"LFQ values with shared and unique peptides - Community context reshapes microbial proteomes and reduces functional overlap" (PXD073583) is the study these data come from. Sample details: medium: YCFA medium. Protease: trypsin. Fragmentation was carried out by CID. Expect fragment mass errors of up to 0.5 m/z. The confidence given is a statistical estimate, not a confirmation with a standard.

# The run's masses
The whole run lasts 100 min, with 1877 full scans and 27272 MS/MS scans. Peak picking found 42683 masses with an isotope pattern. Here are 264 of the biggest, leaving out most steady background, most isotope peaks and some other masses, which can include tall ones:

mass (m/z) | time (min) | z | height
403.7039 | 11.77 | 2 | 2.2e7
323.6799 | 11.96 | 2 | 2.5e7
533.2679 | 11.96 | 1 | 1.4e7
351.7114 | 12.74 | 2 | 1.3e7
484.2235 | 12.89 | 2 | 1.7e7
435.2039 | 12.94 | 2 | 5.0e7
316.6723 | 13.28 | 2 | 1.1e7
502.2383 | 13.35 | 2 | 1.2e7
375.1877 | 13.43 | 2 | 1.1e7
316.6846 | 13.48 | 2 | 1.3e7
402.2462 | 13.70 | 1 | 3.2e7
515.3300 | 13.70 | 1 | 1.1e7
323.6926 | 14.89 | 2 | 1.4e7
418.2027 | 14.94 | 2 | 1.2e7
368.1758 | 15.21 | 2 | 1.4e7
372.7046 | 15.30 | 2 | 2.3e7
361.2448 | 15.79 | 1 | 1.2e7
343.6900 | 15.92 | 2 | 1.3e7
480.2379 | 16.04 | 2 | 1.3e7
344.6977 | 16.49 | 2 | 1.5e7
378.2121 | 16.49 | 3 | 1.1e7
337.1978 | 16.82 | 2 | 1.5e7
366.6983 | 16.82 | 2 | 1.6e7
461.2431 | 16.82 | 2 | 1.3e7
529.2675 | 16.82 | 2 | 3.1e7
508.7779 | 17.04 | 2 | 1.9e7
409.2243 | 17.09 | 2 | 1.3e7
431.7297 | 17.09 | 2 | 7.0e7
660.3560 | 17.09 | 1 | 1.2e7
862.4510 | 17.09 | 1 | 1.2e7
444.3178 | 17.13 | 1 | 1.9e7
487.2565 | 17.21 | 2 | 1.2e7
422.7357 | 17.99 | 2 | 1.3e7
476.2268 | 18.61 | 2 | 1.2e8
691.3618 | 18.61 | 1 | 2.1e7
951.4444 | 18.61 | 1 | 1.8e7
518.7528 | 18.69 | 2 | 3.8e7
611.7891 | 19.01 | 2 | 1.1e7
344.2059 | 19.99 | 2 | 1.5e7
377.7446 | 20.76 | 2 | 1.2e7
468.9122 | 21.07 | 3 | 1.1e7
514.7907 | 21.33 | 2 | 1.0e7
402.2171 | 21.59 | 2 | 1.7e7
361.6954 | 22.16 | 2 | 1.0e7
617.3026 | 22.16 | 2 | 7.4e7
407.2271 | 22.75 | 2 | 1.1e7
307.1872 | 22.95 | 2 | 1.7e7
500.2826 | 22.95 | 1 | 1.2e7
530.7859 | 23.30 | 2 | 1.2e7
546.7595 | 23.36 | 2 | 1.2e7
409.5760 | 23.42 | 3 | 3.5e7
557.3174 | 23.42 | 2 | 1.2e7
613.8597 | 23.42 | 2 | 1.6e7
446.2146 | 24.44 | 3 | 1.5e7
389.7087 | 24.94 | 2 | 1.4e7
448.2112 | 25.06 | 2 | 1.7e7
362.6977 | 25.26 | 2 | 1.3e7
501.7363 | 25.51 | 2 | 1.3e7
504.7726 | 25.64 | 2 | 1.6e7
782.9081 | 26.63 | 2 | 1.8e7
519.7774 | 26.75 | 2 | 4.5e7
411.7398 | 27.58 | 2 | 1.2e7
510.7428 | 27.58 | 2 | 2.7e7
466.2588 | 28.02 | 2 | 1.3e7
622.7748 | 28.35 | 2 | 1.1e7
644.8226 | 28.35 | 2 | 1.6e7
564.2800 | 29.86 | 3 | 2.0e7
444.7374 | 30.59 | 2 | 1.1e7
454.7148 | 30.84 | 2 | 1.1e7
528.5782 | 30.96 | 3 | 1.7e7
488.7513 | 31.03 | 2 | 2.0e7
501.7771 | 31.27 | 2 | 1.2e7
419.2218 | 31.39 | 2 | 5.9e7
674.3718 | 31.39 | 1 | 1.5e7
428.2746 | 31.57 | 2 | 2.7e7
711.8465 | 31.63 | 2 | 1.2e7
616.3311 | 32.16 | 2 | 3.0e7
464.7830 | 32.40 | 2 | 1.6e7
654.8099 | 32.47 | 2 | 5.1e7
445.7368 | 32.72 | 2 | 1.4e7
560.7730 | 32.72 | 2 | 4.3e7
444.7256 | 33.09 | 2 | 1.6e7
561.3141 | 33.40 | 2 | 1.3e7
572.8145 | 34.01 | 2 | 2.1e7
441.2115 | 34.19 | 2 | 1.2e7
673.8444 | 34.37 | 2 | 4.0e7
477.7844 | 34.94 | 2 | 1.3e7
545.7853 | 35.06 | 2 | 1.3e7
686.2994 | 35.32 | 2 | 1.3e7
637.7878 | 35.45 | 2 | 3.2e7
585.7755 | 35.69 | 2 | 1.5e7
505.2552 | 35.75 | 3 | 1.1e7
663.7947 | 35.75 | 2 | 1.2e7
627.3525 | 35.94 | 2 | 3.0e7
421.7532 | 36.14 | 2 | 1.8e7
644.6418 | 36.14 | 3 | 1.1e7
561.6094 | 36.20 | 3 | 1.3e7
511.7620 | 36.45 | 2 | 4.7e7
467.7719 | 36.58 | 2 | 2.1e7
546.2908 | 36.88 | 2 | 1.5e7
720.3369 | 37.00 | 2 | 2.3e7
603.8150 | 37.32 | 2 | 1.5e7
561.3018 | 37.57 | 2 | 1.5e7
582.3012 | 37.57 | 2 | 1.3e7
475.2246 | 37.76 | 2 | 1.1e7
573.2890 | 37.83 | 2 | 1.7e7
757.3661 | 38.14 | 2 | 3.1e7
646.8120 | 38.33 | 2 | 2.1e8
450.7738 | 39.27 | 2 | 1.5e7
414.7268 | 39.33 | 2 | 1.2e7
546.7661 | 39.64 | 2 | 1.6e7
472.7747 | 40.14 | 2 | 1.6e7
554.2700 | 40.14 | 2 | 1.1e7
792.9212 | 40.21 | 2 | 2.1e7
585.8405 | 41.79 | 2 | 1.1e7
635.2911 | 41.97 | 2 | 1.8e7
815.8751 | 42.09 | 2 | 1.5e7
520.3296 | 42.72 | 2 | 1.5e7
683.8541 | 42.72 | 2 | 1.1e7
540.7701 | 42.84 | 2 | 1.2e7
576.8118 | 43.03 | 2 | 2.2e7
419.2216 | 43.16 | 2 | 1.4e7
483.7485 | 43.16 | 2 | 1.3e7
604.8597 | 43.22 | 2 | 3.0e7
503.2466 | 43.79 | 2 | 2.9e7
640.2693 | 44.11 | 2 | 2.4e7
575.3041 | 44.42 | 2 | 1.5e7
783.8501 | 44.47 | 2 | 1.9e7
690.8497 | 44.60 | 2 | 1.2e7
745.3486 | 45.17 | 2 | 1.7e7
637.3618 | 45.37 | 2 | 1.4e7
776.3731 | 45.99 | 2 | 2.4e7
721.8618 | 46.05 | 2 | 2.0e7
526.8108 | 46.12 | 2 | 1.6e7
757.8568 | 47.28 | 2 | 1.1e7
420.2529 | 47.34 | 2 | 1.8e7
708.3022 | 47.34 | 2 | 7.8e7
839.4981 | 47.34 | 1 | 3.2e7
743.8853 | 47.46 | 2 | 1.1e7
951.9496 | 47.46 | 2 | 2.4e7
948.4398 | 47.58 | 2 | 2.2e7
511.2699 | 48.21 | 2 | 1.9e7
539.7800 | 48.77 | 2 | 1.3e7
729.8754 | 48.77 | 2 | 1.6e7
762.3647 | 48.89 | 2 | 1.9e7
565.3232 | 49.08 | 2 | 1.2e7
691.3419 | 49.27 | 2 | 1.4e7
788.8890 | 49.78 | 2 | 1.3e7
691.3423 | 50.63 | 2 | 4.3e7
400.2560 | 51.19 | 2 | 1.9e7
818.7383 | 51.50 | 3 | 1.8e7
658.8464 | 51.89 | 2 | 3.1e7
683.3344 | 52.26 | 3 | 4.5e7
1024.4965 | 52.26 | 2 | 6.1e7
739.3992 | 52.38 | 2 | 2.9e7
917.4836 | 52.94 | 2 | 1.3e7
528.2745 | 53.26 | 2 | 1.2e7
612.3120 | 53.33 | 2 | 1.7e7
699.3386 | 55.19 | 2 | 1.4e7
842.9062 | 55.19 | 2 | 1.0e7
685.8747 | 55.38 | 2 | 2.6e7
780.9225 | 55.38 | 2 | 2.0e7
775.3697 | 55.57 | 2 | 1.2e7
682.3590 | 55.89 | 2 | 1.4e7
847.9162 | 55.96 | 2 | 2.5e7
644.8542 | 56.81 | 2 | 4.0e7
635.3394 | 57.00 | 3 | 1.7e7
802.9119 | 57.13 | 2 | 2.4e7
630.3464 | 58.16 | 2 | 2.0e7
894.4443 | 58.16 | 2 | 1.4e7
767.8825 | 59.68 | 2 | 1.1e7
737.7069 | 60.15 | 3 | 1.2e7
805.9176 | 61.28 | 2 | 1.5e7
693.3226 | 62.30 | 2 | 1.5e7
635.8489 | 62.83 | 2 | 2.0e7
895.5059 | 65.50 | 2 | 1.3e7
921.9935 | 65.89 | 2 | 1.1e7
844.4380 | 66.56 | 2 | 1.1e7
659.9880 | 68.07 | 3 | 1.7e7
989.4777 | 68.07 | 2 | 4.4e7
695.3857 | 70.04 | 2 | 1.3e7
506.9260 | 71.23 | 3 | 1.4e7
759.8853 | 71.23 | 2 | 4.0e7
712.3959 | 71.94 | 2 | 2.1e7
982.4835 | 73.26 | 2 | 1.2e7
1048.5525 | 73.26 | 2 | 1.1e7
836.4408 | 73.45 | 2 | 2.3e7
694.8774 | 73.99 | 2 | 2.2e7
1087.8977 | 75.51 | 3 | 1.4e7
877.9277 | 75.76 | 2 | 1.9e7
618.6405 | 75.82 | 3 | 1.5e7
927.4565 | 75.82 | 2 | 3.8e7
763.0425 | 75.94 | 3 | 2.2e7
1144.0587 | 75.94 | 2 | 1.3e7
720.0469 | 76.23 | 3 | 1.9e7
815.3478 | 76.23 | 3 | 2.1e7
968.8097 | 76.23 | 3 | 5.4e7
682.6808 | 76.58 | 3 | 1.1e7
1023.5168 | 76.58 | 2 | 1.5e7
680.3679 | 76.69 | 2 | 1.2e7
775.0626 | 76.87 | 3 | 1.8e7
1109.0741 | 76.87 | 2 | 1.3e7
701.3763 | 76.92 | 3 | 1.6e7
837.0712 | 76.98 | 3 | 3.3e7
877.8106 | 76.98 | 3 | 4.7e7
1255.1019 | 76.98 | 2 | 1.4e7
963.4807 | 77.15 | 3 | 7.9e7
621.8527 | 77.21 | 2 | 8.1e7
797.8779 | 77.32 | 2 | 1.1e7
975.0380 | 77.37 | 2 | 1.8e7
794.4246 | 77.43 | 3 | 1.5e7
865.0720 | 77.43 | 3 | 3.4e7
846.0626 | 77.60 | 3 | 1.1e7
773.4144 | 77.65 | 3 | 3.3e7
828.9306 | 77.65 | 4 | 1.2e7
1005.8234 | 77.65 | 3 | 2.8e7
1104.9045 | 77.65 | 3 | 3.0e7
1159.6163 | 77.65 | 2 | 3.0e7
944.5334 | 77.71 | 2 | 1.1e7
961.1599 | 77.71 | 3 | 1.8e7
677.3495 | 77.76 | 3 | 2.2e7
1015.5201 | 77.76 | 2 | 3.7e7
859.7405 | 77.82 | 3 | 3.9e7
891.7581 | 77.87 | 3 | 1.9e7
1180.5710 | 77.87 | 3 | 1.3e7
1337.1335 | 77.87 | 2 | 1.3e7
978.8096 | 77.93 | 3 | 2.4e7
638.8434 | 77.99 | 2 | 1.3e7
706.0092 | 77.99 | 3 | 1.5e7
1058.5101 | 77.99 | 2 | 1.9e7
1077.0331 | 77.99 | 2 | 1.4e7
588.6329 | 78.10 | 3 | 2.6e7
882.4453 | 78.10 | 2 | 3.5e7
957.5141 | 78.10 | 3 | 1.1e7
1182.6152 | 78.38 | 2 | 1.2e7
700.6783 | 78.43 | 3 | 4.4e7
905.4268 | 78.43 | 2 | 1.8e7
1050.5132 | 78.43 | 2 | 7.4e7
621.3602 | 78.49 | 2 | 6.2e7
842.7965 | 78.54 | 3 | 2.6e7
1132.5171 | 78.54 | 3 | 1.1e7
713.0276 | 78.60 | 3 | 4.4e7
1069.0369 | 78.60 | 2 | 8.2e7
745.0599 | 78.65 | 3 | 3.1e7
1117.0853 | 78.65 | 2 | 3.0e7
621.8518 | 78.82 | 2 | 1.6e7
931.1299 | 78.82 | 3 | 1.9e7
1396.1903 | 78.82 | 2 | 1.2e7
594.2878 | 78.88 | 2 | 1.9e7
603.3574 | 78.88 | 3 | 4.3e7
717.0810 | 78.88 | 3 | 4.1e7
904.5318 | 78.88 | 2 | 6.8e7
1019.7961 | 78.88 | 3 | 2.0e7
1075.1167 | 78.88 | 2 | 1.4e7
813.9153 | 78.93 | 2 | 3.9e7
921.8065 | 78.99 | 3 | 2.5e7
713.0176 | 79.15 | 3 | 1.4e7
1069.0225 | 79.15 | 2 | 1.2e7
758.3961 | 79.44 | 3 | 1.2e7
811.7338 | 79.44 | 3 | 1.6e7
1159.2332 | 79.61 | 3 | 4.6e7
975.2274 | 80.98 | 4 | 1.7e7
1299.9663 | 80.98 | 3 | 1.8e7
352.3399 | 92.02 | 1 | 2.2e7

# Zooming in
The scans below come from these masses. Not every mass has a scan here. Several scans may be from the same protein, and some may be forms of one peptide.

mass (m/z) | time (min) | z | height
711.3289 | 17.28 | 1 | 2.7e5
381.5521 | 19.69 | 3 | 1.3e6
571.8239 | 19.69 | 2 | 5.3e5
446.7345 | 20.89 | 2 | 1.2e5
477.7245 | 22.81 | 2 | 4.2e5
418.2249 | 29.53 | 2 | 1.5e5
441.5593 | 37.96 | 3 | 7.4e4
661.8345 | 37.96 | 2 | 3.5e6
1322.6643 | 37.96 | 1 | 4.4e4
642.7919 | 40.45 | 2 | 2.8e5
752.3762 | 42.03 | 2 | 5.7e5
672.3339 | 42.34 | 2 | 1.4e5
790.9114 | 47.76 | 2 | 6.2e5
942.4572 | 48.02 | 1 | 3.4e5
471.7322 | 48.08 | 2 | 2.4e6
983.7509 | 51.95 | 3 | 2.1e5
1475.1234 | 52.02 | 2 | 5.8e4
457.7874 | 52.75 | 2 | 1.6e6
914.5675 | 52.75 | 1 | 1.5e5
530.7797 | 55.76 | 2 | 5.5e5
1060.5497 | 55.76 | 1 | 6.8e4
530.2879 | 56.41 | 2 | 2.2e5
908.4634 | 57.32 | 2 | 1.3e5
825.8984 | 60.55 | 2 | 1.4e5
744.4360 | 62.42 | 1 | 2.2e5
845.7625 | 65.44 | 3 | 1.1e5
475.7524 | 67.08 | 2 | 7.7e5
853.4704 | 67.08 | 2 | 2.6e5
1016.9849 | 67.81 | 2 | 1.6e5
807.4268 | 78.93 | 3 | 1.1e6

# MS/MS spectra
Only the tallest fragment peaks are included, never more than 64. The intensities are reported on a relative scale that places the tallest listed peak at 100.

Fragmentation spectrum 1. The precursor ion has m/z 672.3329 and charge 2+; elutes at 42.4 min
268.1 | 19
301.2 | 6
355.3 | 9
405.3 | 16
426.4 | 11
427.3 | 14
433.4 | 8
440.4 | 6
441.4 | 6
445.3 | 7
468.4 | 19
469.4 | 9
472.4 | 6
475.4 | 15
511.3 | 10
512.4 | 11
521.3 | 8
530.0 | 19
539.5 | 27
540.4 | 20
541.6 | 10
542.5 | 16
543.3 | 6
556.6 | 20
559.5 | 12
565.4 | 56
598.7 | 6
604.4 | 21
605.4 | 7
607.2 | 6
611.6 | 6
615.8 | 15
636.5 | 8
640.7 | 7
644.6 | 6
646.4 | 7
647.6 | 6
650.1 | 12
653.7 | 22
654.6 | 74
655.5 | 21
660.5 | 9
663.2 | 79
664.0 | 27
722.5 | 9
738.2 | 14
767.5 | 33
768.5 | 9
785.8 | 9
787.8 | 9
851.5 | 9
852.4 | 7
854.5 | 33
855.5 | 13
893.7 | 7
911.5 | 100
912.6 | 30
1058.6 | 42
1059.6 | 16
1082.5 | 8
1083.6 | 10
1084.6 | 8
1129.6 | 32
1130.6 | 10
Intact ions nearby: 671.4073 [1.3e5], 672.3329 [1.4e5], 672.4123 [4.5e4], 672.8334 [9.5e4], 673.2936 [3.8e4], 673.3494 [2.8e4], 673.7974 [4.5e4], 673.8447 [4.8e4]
Call: LTAFGSYENSVR 0.99
Source protein: LL-diaminopimelate aminotransferase (dapL, A0A1M5YP09, Butyrivibrio fibrisolvens)
Fragment matches:
475.4 y4
604.4 y5
767.5 y6
854.5 y7
911.5 y8
1058.6 y9
530.0 y9++
1129.6 y10
565.4 y10++
433.4 b4
268.1 b3-H2O
472.4 b5-H2O
559.5 b6-H2O
722.5 b7-H2O
851.5 b8-H2O
405.3 a4
663.2 parent-H2O++
605.4 y5 isotope
768.5 y6 isotope
855.5 y7 isotope
912.6 y8 isotope
1059.6 y9 isotope
1130.6 y10 isotope

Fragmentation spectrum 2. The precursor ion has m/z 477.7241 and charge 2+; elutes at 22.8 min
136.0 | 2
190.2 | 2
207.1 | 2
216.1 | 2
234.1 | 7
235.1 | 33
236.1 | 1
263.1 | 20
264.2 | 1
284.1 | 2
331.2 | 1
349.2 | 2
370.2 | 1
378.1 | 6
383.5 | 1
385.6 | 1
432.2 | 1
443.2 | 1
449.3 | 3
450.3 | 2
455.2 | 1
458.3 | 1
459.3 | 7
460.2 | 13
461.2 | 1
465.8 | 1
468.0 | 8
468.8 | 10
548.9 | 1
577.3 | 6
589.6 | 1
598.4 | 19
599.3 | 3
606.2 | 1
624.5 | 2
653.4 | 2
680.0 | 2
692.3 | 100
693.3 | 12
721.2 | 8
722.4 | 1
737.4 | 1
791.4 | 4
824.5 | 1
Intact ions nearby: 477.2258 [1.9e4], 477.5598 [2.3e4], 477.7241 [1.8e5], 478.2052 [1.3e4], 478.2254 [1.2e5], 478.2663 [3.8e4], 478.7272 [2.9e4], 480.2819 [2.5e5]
Call: YVDVEDSK 0.99
Source protein: Listeria/Bacterioides repeat-containing protein (SAMN02745229_03511, A0A1M6DFM6, Butyrivibrio fibrisolvens)
Fragment matches:
234.1 y2
577.3 y5
692.3 y6
791.4 y7
263.1 b2
378.1 b3
721.2 b6
216.1 y2-H2O
460.2 y4-H2O
459.3 b4-H2O
235.1 a2
449.3 a4
468.8 parent-H2O++
693.3 y6 isotope
722.4 b6 isotope

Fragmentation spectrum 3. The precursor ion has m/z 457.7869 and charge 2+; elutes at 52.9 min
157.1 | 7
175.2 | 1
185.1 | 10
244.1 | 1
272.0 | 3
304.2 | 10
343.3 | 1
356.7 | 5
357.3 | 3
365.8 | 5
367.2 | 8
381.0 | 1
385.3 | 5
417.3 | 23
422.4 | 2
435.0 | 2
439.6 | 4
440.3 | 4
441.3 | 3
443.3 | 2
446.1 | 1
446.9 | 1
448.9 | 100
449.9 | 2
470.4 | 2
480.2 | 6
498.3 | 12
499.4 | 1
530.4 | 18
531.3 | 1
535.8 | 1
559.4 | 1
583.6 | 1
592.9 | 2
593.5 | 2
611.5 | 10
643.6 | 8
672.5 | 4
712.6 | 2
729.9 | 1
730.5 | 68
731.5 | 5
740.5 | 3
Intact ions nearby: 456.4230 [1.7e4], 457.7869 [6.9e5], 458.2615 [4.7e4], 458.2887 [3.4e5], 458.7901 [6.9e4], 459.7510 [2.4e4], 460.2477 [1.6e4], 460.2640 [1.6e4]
Call: ALSLLLER 0.95; AISLLLER 0.05
The I/L forms fit the peaks equally well.
Source protein: ATP synthase subunit alpha (atpA, A0A1M6DXS7, Butyrivibrio fibrisolvens)
Fragment matches (top candidate):
175.2 y1
304.2 y2
417.3 y3
530.4 y4
643.6 y5
730.5 y6
365.8 y6++
422.4 y7++
185.1 b2
385.3 b4
498.3 b5
611.5 b6
740.5 b7
356.7 y6-H2O++
367.2 b4-H2O
593.5 b6-H2O
470.4 a5
448.9 parent-H2O++
499.4 b5 isotope
531.3 y4 isotope
731.5 y6 isotope

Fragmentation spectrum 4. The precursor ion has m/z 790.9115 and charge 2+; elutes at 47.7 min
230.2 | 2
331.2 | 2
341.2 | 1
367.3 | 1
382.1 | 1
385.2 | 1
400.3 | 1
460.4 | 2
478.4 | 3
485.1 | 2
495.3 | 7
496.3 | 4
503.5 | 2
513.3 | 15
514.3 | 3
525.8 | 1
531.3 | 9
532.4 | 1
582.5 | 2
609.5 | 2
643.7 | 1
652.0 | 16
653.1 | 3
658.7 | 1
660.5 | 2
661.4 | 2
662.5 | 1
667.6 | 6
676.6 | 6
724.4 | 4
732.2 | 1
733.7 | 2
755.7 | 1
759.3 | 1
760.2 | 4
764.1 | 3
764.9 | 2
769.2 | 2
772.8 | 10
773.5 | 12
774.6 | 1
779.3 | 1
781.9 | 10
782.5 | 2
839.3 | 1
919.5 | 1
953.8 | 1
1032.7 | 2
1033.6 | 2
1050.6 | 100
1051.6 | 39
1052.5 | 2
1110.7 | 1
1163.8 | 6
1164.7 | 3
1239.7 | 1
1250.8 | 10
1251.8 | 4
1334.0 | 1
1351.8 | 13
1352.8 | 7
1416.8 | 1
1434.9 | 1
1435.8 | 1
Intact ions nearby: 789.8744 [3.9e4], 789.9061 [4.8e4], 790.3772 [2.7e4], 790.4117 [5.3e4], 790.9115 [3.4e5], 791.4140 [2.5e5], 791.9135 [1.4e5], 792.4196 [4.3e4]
Call: TQTSLPTQDTFTIK 0.99
Source protein: DUF3472 domain-containing protein (SAMN02745229_00691, A0A1M5U1K8, Butyrivibrio fibrisolvens)
Fragment matches:
609.5 y5
724.4 y6
1050.6 y9
1163.8 y10
582.5 y10++
1250.8 y11
1351.8 y12
676.6 y12++
531.3 b5
1032.7 y9-H2O
667.6 y12-H2O++
513.3 b5-H2O
781.9 parent-H2O++
532.4 b5 isotope
1051.6 y9 isotope
1164.7 y10 isotope
1251.8 y11 isotope
1352.8 y12 isotope

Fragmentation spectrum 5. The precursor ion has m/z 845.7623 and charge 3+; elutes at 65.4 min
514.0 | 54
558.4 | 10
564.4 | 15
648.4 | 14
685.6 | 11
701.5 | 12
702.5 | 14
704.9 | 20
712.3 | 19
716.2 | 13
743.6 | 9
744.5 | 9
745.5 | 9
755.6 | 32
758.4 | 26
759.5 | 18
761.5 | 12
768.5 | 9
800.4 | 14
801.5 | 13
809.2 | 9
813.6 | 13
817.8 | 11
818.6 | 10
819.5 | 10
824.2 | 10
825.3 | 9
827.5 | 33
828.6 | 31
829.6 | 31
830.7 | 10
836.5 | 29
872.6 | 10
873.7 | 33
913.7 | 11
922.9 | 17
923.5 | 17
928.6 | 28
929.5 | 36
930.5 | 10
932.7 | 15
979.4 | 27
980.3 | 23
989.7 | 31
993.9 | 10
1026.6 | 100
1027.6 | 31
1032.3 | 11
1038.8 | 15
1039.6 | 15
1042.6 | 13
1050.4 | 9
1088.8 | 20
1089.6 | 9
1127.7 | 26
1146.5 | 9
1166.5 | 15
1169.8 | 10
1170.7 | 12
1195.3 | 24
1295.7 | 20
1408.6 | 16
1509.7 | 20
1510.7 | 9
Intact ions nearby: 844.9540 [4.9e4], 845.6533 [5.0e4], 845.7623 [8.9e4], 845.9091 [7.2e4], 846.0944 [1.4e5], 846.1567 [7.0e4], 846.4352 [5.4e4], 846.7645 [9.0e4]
Call: GFALASYDQNVEITPEGNAVVNVK 0.90
Source protein: Listeria/Bacterioides repeat-containing protein (SAMN02745229_03511, A0A1M6DFM6, Butyrivibrio fibrisolvens)
Fragment matches:
558.4 y5
743.6 y7
800.4 y8
929.5 y9
1026.6 y10
514.0 y10++
1127.7 y11
564.4 y11++
685.6 y13++
913.7 y17++
1295.7 b12
648.4 b12++
1408.6 b13
704.9 b13++
1509.7 b14
755.6 b14++
989.7 b19++
1088.8 b21++
1195.3 b23++
1038.8 y19++ or b20++
1166.5 b11 or y22++
930.5 y9 isotope
1027.6 y10 isotope
1510.7 b14 isotope

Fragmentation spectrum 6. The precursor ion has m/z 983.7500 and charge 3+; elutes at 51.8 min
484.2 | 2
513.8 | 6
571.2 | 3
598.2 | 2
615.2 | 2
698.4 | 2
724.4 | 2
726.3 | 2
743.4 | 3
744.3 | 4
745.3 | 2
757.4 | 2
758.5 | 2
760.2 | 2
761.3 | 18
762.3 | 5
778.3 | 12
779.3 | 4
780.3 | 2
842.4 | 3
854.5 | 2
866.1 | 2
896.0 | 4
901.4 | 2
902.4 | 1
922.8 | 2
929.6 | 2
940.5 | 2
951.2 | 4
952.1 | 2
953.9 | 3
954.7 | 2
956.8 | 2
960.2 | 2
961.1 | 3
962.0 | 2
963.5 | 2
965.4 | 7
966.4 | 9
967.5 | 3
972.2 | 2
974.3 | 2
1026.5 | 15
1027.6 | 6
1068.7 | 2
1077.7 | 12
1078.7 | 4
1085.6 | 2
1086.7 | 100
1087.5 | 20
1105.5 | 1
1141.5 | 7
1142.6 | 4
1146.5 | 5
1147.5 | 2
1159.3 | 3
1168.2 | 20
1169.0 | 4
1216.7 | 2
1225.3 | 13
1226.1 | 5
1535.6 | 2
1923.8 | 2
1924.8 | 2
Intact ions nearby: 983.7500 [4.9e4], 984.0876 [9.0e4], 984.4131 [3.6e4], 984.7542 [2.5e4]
Call: GDDNVNYPETNNTTSWDPSGSSTYTAR 0.90
Source protein: Listeria/Bacterioides repeat-containing protein (SAMN02745229_03511, A0A1M6DFM6, Butyrivibrio fibrisolvens)
Fragment matches:
842.4 y8
1026.5 y10
513.8 y10++
1141.5 y11
571.2 y11++
866.1 y16++
1086.7 y20++
1168.2 y21++
1225.3 y22++
778.3 b7
1535.6 b14
1923.8 b17
1077.7 y20-H2O++
484.2 b5-NH3
761.3 b7-NH3
896.0 b16-H2O++
762.3 b7-NH3 isotope
779.3 b7 isotope
1027.6 y10 isotope
1142.6 y11 isotope
1924.8 b17 isotope

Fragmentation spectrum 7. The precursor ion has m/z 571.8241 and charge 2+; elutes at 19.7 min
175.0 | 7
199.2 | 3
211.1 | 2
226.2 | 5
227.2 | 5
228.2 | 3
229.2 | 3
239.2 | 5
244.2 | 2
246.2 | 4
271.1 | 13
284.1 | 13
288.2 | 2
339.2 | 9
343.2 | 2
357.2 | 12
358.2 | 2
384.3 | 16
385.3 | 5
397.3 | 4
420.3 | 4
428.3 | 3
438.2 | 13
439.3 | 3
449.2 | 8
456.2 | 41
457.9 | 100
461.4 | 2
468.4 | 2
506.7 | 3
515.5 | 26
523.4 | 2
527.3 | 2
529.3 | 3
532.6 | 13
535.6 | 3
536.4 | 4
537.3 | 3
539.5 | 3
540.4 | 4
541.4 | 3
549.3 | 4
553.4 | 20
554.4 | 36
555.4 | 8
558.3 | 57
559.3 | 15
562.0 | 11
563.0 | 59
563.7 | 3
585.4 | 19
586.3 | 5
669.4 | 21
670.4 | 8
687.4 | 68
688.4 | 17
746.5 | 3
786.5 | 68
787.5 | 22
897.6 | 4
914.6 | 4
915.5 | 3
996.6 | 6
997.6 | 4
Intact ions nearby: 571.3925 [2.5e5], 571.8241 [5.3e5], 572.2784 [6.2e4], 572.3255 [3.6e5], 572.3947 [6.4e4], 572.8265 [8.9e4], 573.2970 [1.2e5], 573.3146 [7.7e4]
Call: LDKVEPSQVK 0.99
Source protein: ATP synthase subunit alpha (atpA, A0A1M6DXS7, Butyrivibrio fibrisolvens)
Fragment matches:
246.2 y2
461.4 y4
558.3 y5
687.4 y6
786.5 y7
914.6 y8
457.9 y8++
515.5 y9++
357.2 b3
456.2 b4
585.4 b5
996.6 b9
540.4 y5-H2O
669.4 y6-H2O
211.1 b2-H2O
339.2 b3-H2O
438.2 b4-H2O
428.3 a4
563.0 parent-H2O++
358.2 b3 isotope
559.3 y5 isotope
586.3 b5 isotope
688.4 y6 isotope
787.5 y7 isotope
915.5 y8 isotope
997.6 b9 isotope

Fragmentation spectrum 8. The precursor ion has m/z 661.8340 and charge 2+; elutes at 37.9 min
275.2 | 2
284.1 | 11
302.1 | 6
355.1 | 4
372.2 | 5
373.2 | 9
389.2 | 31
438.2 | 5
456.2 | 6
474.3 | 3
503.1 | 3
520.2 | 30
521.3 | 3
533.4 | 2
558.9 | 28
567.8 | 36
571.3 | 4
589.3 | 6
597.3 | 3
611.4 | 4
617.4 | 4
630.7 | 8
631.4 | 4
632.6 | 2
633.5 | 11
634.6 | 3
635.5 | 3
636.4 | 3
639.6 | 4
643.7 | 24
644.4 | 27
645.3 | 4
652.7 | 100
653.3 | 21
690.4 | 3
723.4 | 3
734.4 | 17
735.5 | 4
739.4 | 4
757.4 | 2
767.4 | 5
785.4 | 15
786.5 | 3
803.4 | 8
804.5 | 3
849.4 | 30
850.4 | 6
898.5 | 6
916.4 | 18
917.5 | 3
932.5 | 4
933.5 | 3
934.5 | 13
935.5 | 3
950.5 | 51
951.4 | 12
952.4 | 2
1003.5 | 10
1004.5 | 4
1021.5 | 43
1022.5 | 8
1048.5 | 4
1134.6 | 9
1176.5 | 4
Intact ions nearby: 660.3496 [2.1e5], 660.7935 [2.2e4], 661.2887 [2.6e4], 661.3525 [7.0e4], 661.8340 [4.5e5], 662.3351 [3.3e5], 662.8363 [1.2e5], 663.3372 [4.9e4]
Call: TSIATDTIMNQK 0.99
Source protein: ATP synthase subunit alpha (atpA, A0A1M6DXS7, Butyrivibrio fibrisolvens)
Fragment matches:
275.2 y2
389.2 y3
520.2 y4
633.5 y5
734.4 y6
849.4 y7
950.5 y8
1021.5 y9
1134.6 y10
567.8 y10++
611.4 y11++
302.1 b3
373.2 b4
474.3 b5
589.3 b6
690.4 b7
803.4 b8
934.5 b9
1048.5 b10
1176.5 b11
372.2 y3-NH3
932.5 y8-H2O
1003.5 y9-H2O
558.9 y10-H2O++
284.1 b3-H2O
355.1 b4-H2O
456.2 b5-H2O
571.3 b6-H2O
785.4 b8-H2O
916.4 b9-H2O
652.7 parent-H2O++
521.3 y4 isotope
634.6 y5 isotope
735.5 y6 isotope
786.5 b8-H2O isotope
804.5 b8 isotope
850.4 y7 isotope
917.5 b9-H2O isotope
935.5 b9 isotope
951.4 y8 isotope
1022.5 y9 isotope

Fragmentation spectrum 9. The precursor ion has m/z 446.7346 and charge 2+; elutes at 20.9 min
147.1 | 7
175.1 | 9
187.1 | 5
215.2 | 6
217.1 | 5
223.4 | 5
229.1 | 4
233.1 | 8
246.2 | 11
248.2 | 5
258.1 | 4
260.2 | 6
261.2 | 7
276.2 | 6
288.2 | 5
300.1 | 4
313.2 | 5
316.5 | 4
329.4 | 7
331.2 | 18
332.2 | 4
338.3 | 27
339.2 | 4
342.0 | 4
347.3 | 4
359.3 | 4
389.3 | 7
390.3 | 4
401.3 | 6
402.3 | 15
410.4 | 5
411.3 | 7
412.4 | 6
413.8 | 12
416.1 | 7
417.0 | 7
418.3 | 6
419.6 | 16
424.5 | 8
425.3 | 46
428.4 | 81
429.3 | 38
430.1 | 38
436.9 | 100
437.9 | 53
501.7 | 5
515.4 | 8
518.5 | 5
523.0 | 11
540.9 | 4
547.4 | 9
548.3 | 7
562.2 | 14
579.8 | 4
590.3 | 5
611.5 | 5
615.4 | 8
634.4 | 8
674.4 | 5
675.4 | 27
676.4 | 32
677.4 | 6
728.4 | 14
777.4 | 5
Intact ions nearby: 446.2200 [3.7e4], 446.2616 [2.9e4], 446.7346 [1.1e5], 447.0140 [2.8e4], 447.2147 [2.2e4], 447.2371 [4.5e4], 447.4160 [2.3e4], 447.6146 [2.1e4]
Call: unknown

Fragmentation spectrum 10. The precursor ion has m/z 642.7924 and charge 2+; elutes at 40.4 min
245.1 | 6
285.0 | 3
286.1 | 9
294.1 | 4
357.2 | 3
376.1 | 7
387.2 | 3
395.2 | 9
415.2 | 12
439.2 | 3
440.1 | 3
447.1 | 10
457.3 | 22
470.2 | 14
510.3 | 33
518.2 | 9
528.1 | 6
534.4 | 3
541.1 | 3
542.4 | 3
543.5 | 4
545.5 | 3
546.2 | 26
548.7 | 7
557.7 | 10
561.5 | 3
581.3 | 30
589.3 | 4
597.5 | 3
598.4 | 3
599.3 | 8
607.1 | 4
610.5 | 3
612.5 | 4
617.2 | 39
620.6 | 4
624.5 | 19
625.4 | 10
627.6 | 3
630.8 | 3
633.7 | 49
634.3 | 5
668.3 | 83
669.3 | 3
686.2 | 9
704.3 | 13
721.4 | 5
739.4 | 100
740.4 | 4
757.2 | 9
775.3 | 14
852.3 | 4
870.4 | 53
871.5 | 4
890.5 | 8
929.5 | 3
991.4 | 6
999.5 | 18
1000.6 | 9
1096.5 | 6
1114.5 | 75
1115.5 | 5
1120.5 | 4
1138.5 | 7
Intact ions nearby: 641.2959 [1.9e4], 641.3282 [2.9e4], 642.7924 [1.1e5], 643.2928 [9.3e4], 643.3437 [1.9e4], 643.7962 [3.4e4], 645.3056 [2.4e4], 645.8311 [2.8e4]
Call: AVDEMASADTFK 0.99
Source protein: LL-diaminopimelate aminotransferase (dapL, A0A1M5YP09, Butyrivibrio fibrisolvens)
Fragment matches:
294.1 y2
395.2 y3
510.3 y4
581.3 y5
668.3 y6
739.4 y7
870.4 y8
999.5 y9
1114.5 y10
557.7 y10++
286.1 b3
415.2 b4
546.2 b5
617.2 b6
704.3 b7
775.3 b8
890.5 b9
991.4 b10
1138.5 b11
721.4 y7-H2O
852.3 y8-H2O
1096.5 y10-H2O
599.3 b6-H2O
686.2 b7-H2O
1120.5 b11-H2O
387.2 a4
518.2 a5
589.3 a6
633.7 parent-H2O++
669.3 y6 isotope
740.4 y7 isotope
871.5 y8 isotope
1000.6 y9 isotope
1115.5 y10 isotope

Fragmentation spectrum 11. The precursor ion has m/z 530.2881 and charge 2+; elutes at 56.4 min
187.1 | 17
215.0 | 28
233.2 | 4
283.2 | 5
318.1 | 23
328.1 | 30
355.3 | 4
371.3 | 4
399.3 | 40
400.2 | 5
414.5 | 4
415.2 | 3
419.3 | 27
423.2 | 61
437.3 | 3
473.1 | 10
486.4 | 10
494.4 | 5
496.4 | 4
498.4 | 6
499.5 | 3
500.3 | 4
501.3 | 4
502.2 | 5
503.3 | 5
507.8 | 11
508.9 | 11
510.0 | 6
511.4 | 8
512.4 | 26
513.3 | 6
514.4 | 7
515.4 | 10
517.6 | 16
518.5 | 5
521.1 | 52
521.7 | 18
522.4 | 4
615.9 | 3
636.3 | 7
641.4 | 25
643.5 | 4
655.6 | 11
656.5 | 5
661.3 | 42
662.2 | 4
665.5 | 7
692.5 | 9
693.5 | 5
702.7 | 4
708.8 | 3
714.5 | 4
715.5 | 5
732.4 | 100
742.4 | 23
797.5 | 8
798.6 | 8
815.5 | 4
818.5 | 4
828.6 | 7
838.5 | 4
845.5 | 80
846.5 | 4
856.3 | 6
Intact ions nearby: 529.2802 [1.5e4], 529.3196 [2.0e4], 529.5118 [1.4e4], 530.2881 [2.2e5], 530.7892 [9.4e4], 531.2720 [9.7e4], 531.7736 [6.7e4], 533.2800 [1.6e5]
Call: DVIAELTNGK 0.99
Source protein: ATP synthase subunit alpha (atpA, A0A1M6DXS7, Butyrivibrio fibrisolvens)
Fragment matches:
318.1 y3
419.3 y4
661.3 y6
732.4 y7
845.5 y8
423.2 y8++
215.0 b2
328.1 b3
399.3 b4
641.4 b6
742.4 b7
514.4 y5-H2O
715.5 y7-NH3
838.5 b8-H2O
371.3 a4
500.3 a5
187.1 a2 or y2-NH3
521.1 parent-H2O++
400.2 b4 isotope
662.2 y6 isotope
846.5 y8 isotope

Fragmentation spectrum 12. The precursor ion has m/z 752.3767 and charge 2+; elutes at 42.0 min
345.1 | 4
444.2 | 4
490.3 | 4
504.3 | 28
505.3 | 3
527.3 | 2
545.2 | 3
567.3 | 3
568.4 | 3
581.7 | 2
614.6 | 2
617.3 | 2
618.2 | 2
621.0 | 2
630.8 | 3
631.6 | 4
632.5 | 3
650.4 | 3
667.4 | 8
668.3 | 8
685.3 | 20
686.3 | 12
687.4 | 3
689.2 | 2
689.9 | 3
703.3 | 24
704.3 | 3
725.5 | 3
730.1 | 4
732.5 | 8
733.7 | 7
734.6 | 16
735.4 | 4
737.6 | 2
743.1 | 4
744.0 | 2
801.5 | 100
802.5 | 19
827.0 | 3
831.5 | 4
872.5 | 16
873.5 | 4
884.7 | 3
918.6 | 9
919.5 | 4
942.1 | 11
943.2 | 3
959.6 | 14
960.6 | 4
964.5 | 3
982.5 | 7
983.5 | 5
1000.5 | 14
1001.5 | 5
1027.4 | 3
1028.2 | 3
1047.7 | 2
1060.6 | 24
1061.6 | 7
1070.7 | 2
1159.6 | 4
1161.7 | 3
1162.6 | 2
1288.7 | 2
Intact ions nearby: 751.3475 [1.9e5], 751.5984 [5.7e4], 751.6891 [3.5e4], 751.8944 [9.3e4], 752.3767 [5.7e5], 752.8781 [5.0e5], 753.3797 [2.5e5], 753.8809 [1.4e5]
Call: TNEVTSAPSLPMTR 0.99
Source protein: Listeria/Bacterioides repeat-containing protein (SAMN02745229_03511, A0A1M6DFM6, Butyrivibrio fibrisolvens)
Fragment matches:
504.3 y4
617.3 y5
801.5 y7
872.5 y8
959.6 y9
1060.6 y10
1159.6 y11
1288.7 y12
345.1 b3
444.2 b4
545.2 b5
703.3 b7
1000.5 b10
527.3 b5-H2O
685.3 b7-H2O
982.5 b10-H2O
505.3 y4 isotope
802.5 y7 isotope
873.5 y8 isotope
960.6 y9 isotope
1001.5 b10 isotope
1061.6 y10 isotope

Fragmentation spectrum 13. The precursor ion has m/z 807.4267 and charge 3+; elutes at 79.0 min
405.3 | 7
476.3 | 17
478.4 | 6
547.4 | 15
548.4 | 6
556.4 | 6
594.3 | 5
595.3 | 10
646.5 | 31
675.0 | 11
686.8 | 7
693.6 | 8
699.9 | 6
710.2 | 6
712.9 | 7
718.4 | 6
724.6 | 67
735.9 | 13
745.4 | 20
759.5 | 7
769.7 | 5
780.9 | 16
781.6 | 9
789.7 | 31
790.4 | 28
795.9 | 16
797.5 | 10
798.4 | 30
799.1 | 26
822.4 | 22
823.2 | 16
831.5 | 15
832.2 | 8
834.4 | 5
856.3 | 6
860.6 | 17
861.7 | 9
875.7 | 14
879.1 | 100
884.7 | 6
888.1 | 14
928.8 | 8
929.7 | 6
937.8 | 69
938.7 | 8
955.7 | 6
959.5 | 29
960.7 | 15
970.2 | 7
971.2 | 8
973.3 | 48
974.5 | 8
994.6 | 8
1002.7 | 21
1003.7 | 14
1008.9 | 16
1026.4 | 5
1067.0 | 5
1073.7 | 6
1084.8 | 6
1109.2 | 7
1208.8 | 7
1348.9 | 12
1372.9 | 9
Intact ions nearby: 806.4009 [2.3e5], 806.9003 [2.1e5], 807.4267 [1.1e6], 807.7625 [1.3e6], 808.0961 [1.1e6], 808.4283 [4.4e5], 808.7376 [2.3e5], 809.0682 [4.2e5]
Call: (pyro)-QPLGHPLAMYEQVITLVAANSGK 0.99
Source protein: ATP synthase subunit alpha (atpA, A0A1M6DXS7, Butyrivibrio fibrisolvens)
Fragment matches:
405.3 y4
476.3 y5
547.4 y6
646.5 y7
759.5 y8
860.6 y9
797.5 b8
1348.9 b12
675.0 b12++
724.6 b13++
780.9 b14++
831.5 b15++
888.1 b16++
937.8 b17++
973.3 b18++
1008.9 b19++
1109.2 b21++
955.7 y10-H2O
595.3 b6-H2O
1073.7 b10-H2O
822.4 b15-H2O++
879.1 b16-H2O++
548.4 y6 isotope
861.7 y9 isotope

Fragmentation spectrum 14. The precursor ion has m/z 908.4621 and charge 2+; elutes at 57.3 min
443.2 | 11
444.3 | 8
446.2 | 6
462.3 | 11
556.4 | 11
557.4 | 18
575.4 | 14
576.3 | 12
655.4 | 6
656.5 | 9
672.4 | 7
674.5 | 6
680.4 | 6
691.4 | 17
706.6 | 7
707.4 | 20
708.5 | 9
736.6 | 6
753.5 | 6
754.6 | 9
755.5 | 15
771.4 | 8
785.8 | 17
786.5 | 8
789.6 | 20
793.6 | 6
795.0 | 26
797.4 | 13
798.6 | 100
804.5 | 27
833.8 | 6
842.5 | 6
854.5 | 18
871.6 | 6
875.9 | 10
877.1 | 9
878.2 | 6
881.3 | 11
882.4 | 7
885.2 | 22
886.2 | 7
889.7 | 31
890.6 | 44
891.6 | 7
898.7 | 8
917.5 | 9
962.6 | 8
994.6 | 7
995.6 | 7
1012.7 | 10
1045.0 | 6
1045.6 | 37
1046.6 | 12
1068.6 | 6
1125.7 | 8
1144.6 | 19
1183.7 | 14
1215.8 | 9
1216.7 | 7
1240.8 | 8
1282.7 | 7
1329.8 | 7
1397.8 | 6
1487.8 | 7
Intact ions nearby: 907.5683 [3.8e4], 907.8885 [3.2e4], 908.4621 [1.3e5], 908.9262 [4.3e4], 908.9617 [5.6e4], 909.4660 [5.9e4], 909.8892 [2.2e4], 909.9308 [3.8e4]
Call: NITGTNAVQILDSADGAR 0.99
Source protein: Capsular polysaccharide biosynthesis protein (SAMN02745229_01585, A0A1M5YM33, Butyrivibrio fibrisolvens)
Fragment matches:
576.3 y6
691.4 y7
804.5 y8
917.5 y9
1045.6 y10
1144.6 y11
1215.8 y12
1329.8 y13
1487.8 y15
795.0 y16++
672.4 b7
771.4 b8
1012.7 b10
1125.7 b11
1240.8 b12
674.5 y7-NH3
656.5 y13-H2O++
842.5 y17-H2O++
655.4 b7-NH3
753.5 b8-H2O
754.6 b8-NH3
994.6 b10-H2O
871.6 a9
1046.6 y10 isotope
1216.7 y12 isotope

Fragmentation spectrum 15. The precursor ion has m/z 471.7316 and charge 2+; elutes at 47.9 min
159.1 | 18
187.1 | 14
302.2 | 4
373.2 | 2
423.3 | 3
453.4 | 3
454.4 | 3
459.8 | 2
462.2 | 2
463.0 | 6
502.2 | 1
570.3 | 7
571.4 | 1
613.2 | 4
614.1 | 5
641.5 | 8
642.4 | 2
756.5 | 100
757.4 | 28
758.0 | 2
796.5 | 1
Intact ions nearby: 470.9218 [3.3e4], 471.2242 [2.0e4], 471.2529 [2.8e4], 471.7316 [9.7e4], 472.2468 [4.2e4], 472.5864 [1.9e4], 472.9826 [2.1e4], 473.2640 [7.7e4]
Call: SVDAFFEK 0.99
Source protein: ATP synthase subunit alpha (atpA, A0A1M6DXS7, Butyrivibrio fibrisolvens)
Fragment matches:
423.3 y3
570.3 y4
641.5 y5
756.5 y6
187.1 b2
302.2 b3
373.2 b4
796.5 b7
159.1 a2
463.0 parent-H2O++
571.4 y4 isotope
642.4 y5 isotope
757.4 y6 isotope

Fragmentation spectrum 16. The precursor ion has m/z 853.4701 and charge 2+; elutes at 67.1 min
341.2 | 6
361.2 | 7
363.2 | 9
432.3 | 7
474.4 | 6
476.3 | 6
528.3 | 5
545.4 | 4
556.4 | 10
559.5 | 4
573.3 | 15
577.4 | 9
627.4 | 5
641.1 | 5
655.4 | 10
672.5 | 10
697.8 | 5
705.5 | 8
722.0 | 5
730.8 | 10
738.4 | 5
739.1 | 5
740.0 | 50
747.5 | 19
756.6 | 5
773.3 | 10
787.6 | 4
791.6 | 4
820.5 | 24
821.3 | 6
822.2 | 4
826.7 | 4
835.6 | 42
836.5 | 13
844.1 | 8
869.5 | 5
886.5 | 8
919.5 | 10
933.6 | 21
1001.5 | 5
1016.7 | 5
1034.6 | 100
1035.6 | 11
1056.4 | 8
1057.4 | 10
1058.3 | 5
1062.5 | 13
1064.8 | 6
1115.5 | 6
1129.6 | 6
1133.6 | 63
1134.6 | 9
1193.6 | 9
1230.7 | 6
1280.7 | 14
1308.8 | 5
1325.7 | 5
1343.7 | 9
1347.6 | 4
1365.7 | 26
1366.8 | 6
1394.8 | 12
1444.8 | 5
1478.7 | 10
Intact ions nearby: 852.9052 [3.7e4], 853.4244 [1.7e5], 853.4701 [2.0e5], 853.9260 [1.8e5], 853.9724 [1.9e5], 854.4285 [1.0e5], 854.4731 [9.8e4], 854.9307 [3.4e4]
Call: LVVNFVN(deam)GDTTIATIK 0.99
Source protein: Listeria/Bacterioides repeat-containing protein (SAMN02745229_03511, A0A1M6DFM6, Butyrivibrio fibrisolvens)
Fragment matches:
361.2 y3
432.3 y4
747.5 y7
919.5 y9
1034.6 y10
1133.6 y11
1280.7 y12
641.1 y12++
1394.8 y13
697.8 y13++
573.3 b5
672.5 b6
787.6 b7
528.3 y5-NH3
1016.7 y10-H2O
1115.5 y11-H2O
738.4 y14-H2O++
556.4 b5-NH3
655.4 b6-NH3
1035.6 y10 isotope
1134.6 y11 isotope

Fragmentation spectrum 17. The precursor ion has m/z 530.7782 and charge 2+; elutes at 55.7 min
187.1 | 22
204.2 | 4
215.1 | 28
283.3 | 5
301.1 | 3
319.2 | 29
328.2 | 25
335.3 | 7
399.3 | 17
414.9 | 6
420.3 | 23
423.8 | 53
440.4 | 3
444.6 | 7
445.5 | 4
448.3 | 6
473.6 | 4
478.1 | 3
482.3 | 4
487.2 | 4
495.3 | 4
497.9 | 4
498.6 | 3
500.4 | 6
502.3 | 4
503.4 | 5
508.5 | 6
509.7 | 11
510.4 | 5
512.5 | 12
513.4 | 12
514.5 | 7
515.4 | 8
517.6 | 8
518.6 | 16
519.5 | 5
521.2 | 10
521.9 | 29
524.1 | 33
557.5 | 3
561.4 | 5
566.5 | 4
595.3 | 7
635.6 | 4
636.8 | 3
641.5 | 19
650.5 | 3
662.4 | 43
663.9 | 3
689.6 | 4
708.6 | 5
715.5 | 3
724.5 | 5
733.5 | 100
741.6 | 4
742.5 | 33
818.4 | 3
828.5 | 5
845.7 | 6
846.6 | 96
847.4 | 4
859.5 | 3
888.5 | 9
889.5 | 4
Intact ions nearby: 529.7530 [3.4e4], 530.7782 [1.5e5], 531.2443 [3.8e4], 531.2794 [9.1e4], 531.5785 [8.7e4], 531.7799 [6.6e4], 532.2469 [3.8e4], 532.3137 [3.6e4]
Against scan 11, the neutral mass is about 0.98 Da heavier. Shared peaks include scan 11's b2, b3, b4, b6 and b7.
Call: DVIAELTN(deam)GK 0.98
Source protein: ATP synthase subunit alpha (atpA, A0A1M6DXS7, Butyrivibrio fibrisolvens)
Fragment matches:
204.2 y2
319.2 y3
420.3 y4
662.4 y6
733.5 y7
846.6 y8
423.8 y8++
215.1 b2
328.2 b3
399.3 b4
641.5 b6
742.5 b7
515.4 y5-H2O
828.5 y8-H2O
724.5 b7-H2O
187.1 a2 or y2-NH3
521.9 parent-H2O++
847.4 y8 isotope

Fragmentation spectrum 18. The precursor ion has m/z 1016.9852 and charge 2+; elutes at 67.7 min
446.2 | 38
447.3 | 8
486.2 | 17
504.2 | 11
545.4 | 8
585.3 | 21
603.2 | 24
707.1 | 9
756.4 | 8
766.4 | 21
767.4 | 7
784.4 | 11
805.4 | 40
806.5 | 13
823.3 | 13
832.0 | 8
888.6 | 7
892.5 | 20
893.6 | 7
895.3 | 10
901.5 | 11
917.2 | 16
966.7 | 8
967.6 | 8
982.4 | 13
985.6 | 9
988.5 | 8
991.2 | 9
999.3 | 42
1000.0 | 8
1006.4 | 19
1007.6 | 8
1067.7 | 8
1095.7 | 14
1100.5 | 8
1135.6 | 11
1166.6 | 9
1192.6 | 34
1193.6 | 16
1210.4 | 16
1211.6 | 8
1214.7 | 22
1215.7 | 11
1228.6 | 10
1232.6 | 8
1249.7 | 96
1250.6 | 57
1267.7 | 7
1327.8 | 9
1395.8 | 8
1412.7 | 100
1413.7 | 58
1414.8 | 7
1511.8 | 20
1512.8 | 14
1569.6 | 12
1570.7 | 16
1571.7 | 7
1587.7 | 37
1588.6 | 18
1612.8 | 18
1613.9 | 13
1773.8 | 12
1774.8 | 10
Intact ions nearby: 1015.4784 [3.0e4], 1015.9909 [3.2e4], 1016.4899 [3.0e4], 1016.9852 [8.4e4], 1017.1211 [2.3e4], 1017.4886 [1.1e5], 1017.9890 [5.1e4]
Call: EAGYTVYGGENSPYVWLK 0.99
Source protein: LL-diaminopimelate aminotransferase (dapL, A0A1M5YP09, Butyrivibrio fibrisolvens)
Fragment matches:
446.2 y3
545.4 y4
805.4 y6
892.5 y7
1006.4 y8
1135.6 y9
1192.6 y10
1249.7 y11
1412.7 y12
707.1 y12++
1511.8 y13
1612.8 y14
888.6 y15++
917.2 y16++
784.4 b7
1228.6 b12
1587.7 b15
1773.8 b16
988.5 y8-H2O
1232.6 y11-NH3
1395.8 y12-NH3
504.2 b5-H2O
603.2 b6-H2O
766.4 b7-H2O
823.3 b8-H2O
1569.6 b15-H2O
1570.7 b15-NH3
756.4 y13++ or a7
447.3 y3 isotope
806.5 y6 isotope
893.6 y7 isotope
1007.6 y8 isotope
1193.6 y10 isotope
1250.6 y11 isotope
1413.7 y12 isotope
1512.8 y13 isotope
1571.7 b15-NH3 isotope
1588.6 b15 isotope
1613.9 y14 isotope
1774.8 b16 isotope

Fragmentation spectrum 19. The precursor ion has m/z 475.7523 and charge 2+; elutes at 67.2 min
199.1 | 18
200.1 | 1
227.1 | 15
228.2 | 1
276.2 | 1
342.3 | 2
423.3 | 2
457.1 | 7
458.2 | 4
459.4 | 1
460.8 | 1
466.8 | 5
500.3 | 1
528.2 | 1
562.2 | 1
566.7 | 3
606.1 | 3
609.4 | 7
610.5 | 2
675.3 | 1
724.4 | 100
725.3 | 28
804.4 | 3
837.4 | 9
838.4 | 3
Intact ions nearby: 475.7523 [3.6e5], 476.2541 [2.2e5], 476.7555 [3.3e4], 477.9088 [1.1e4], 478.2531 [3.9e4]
Call: LLDWFEK 0.99
Source protein: ATP synthase subunit alpha (atpA, A0A1M6DXS7, Butyrivibrio fibrisolvens)
Fragment matches:
276.2 y2
423.3 y3
609.4 y4
724.4 y5
837.4 y6
227.1 b2
342.3 b3
804.4 b6
199.1 a2
466.8 parent-H2O++
610.5 y4 isotope
725.3 y5 isotope
838.4 y6 isotope

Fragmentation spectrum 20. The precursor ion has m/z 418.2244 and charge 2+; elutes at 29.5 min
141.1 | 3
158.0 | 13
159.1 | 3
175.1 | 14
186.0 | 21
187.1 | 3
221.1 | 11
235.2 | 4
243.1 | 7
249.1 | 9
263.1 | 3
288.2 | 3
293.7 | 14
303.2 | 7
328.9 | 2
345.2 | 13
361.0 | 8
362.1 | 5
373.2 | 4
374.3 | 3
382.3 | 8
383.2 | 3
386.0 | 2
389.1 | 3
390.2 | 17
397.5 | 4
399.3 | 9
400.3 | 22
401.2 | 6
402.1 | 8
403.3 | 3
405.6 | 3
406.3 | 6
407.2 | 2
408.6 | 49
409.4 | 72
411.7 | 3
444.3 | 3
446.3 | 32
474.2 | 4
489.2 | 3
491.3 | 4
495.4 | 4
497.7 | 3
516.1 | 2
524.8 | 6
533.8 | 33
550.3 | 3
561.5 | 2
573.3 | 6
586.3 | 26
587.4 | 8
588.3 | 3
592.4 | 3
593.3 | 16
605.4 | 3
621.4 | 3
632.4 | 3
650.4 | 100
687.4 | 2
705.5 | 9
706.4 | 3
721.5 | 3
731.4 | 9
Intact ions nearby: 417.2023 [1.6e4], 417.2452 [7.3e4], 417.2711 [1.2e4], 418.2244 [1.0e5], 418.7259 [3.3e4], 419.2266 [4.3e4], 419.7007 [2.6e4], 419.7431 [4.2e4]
Call: NAGFTGLR 0.99
Source protein: LL-diaminopimelate aminotransferase (dapL, A0A1M5YP09, Butyrivibrio fibrisolvens)
Fragment matches:
175.1 y1
288.2 y2
345.2 y3
446.3 y4
593.3 y5
650.4 y6
721.5 y7
186.0 b2
243.1 b3
390.2 b4
491.3 b5
373.2 b4-NH3
474.2 b5-NH3
158.0 a2 or y1-NH3
409.4 parent-H2O++

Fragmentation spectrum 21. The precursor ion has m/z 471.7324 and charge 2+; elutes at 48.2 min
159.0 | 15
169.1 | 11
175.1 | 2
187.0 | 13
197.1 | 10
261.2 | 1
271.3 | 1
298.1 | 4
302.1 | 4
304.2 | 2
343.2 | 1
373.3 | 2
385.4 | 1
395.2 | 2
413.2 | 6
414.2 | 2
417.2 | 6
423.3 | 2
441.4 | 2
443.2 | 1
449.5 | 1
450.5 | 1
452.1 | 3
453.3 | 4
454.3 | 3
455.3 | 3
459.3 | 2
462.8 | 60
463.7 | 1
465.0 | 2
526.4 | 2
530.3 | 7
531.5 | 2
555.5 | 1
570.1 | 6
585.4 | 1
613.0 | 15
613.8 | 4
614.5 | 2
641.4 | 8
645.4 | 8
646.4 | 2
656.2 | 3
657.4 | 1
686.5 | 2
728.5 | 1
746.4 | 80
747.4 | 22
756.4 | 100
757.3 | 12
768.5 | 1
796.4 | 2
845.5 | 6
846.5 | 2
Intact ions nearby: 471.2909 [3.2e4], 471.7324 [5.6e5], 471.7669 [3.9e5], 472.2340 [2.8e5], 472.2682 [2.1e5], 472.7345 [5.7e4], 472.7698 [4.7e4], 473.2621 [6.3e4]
The same precursor as scan 15 and at about the same time. Recurring here: that scan's b2, b3, b4, b7, y3, y4, y5 and y6.
Call: SVDAFFEK 0.95
Source protein: ATP synthase subunit alpha (atpA, A0A1M6DXS7, Butyrivibrio fibrisolvens)
Fragment matches:
423.3 y3
570.1 y4
641.4 y5
756.4 y6
187.0 b2
302.1 b3
373.3 b4
796.4 b7
169.1 b2-H2O
159.0 a2
462.8 parent-H2O++
757.3 y6 isotope

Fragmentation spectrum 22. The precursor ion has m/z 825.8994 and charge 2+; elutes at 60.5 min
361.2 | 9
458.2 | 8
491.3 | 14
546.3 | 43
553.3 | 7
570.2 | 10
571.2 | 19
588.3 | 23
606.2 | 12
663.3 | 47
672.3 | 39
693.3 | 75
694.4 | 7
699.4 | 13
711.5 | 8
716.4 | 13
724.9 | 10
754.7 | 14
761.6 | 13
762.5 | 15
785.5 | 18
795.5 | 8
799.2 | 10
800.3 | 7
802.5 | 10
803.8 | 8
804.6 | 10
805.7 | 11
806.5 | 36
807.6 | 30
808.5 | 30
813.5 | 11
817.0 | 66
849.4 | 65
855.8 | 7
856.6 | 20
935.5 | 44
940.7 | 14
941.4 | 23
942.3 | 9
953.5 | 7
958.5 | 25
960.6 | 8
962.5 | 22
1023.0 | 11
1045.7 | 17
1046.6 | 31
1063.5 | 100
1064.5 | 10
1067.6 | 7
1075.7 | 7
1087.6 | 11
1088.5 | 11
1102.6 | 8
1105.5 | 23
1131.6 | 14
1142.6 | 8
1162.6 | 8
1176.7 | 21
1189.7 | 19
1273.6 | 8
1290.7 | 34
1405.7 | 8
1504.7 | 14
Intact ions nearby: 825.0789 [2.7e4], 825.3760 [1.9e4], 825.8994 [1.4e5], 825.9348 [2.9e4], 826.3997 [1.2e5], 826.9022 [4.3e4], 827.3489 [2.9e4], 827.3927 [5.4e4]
Call: SDSANIQEIFGQDVK 0.99
Source protein: LL-diaminopimelate aminotransferase (dapL, A0A1M5YP09, Butyrivibrio fibrisolvens)
Fragment matches:
546.3 y5
693.3 y6
806.5 y7
935.5 y8
1063.5 y9
1176.7 y10
1290.7 y11
724.9 y13++
588.3 b6
716.4 b7
958.5 b9
1105.5 b10
1162.6 b11
1405.7 b13
1504.7 b14
672.3 y12-H2O++
458.2 b5-NH3
570.2 b6-H2O
571.2 b6-NH3
699.4 b7-NH3
941.4 b9-NH3
1087.6 b10-H2O
1273.6 b12-NH3
361.2 y3 or b4
817.0 parent-H2O++
694.4 y6 isotope
942.3 b9-NH3 isotope
1064.5 y9 isotope

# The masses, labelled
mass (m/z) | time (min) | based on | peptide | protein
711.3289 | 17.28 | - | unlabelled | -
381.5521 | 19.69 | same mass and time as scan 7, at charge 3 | LDKVEPSQVK | atpA
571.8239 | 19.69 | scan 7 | LDKVEPSQVK | atpA
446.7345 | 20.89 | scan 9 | unlabelled | -
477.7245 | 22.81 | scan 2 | YVDVEDSK | Listeria/Bacterioides repeat-containing protein (A0A1M6DFM6)
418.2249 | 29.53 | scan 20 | NAGFTGLR | dapL
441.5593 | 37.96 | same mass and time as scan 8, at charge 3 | TSIATDTIMNQK | atpA
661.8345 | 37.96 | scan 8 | TSIATDTIMNQK | atpA
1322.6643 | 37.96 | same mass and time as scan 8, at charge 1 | TSIATDTIMNQK | atpA
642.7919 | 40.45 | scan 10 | AVDEMASADTFK | dapL
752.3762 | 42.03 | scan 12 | TNEVTSAPSLPMTR | Listeria/Bacterioides repeat-containing protein (A0A1M6DFM6)
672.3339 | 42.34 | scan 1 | LTAFGSYENSVR | dapL
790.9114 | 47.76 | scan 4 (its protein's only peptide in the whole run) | TQTSLPTQDTFTIK | DUF3472 domain-containing protein (A0A1M5U1K8) (rests on one peptide)
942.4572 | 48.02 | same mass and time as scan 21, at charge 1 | SVDAFFEK | atpA
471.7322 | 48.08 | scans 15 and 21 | SVDAFFEK | atpA
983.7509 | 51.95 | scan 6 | GDDNVNYPETNNTTSWDPSGSSTYTAR | Listeria/Bacterioides repeat-containing protein (A0A1M6DFM6)
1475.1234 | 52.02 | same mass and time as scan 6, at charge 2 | GDDNVNYPETNNTTSWDPSGSSTYTAR | Listeria/Bacterioides repeat-containing protein (A0A1M6DFM6)
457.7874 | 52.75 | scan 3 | ALSLLLER | atpA
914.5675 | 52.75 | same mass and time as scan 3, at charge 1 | ALSLLLER | atpA
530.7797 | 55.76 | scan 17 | DVIAELTN(deam)GK | atpA
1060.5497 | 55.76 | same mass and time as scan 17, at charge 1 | DVIAELTN(deam)GK | atpA
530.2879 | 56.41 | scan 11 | DVIAELTNGK | atpA
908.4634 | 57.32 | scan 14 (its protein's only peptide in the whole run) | NITGTNAVQILDSADGAR | Capsular polysaccharide biosynthesis protein (A0A1M5YM33) (rests on one peptide)
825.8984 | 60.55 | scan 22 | SDSANIQEIFGQDVK | dapL
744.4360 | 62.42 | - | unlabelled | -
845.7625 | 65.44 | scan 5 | GFALASYDQNVEITPEGNAVVNVK | Listeria/Bacterioides repeat-containing protein (A0A1M6DFM6)
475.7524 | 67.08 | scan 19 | LLDWFEK | atpA
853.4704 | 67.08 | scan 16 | LVVNFVN(deam)GDTTIATIK | Listeria/Bacterioides repeat-containing protein (A0A1M6DFM6)
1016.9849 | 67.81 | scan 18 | EAGYTVYGGENSPYVWLK | dapL
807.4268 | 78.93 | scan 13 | (pyro)-QPLGHPLAMYEQVITLVAANSGK | atpA

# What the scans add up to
- Scans 1, 10, 18, 20 and 22: 5 peptides of LL-diaminopimelate aminotransferase (dapL, A0A1M5YP09, Butyrivibrio fibrisolvens). These scans cover residues 59-70, 110-124, 251-258, 337-354 and 392-403 of its 411 residues.
- Scans 2, 5, 6, 12 and 16: 5 peptides of Listeria/Bacterioides repeat-containing protein (SAMN02745229_03511, A0A1M6DFM6, Butyrivibrio fibrisolvens). These scans cover residues 556-571, 762-775, 883-906, 946-972 and 1377-1384 of its 1639 residues.
- Scans 3, 7, 8, 11, 13, 15, 17, 19 and 21: 7 peptides of ATP synthase subunit alpha (atpA, A0A1M6DXS7, Butyrivibrio fibrisolvens). These scans cover residues 267-278, 363-370, 513-545, 551-557, 561-570 and 583-590 of its 597 residues.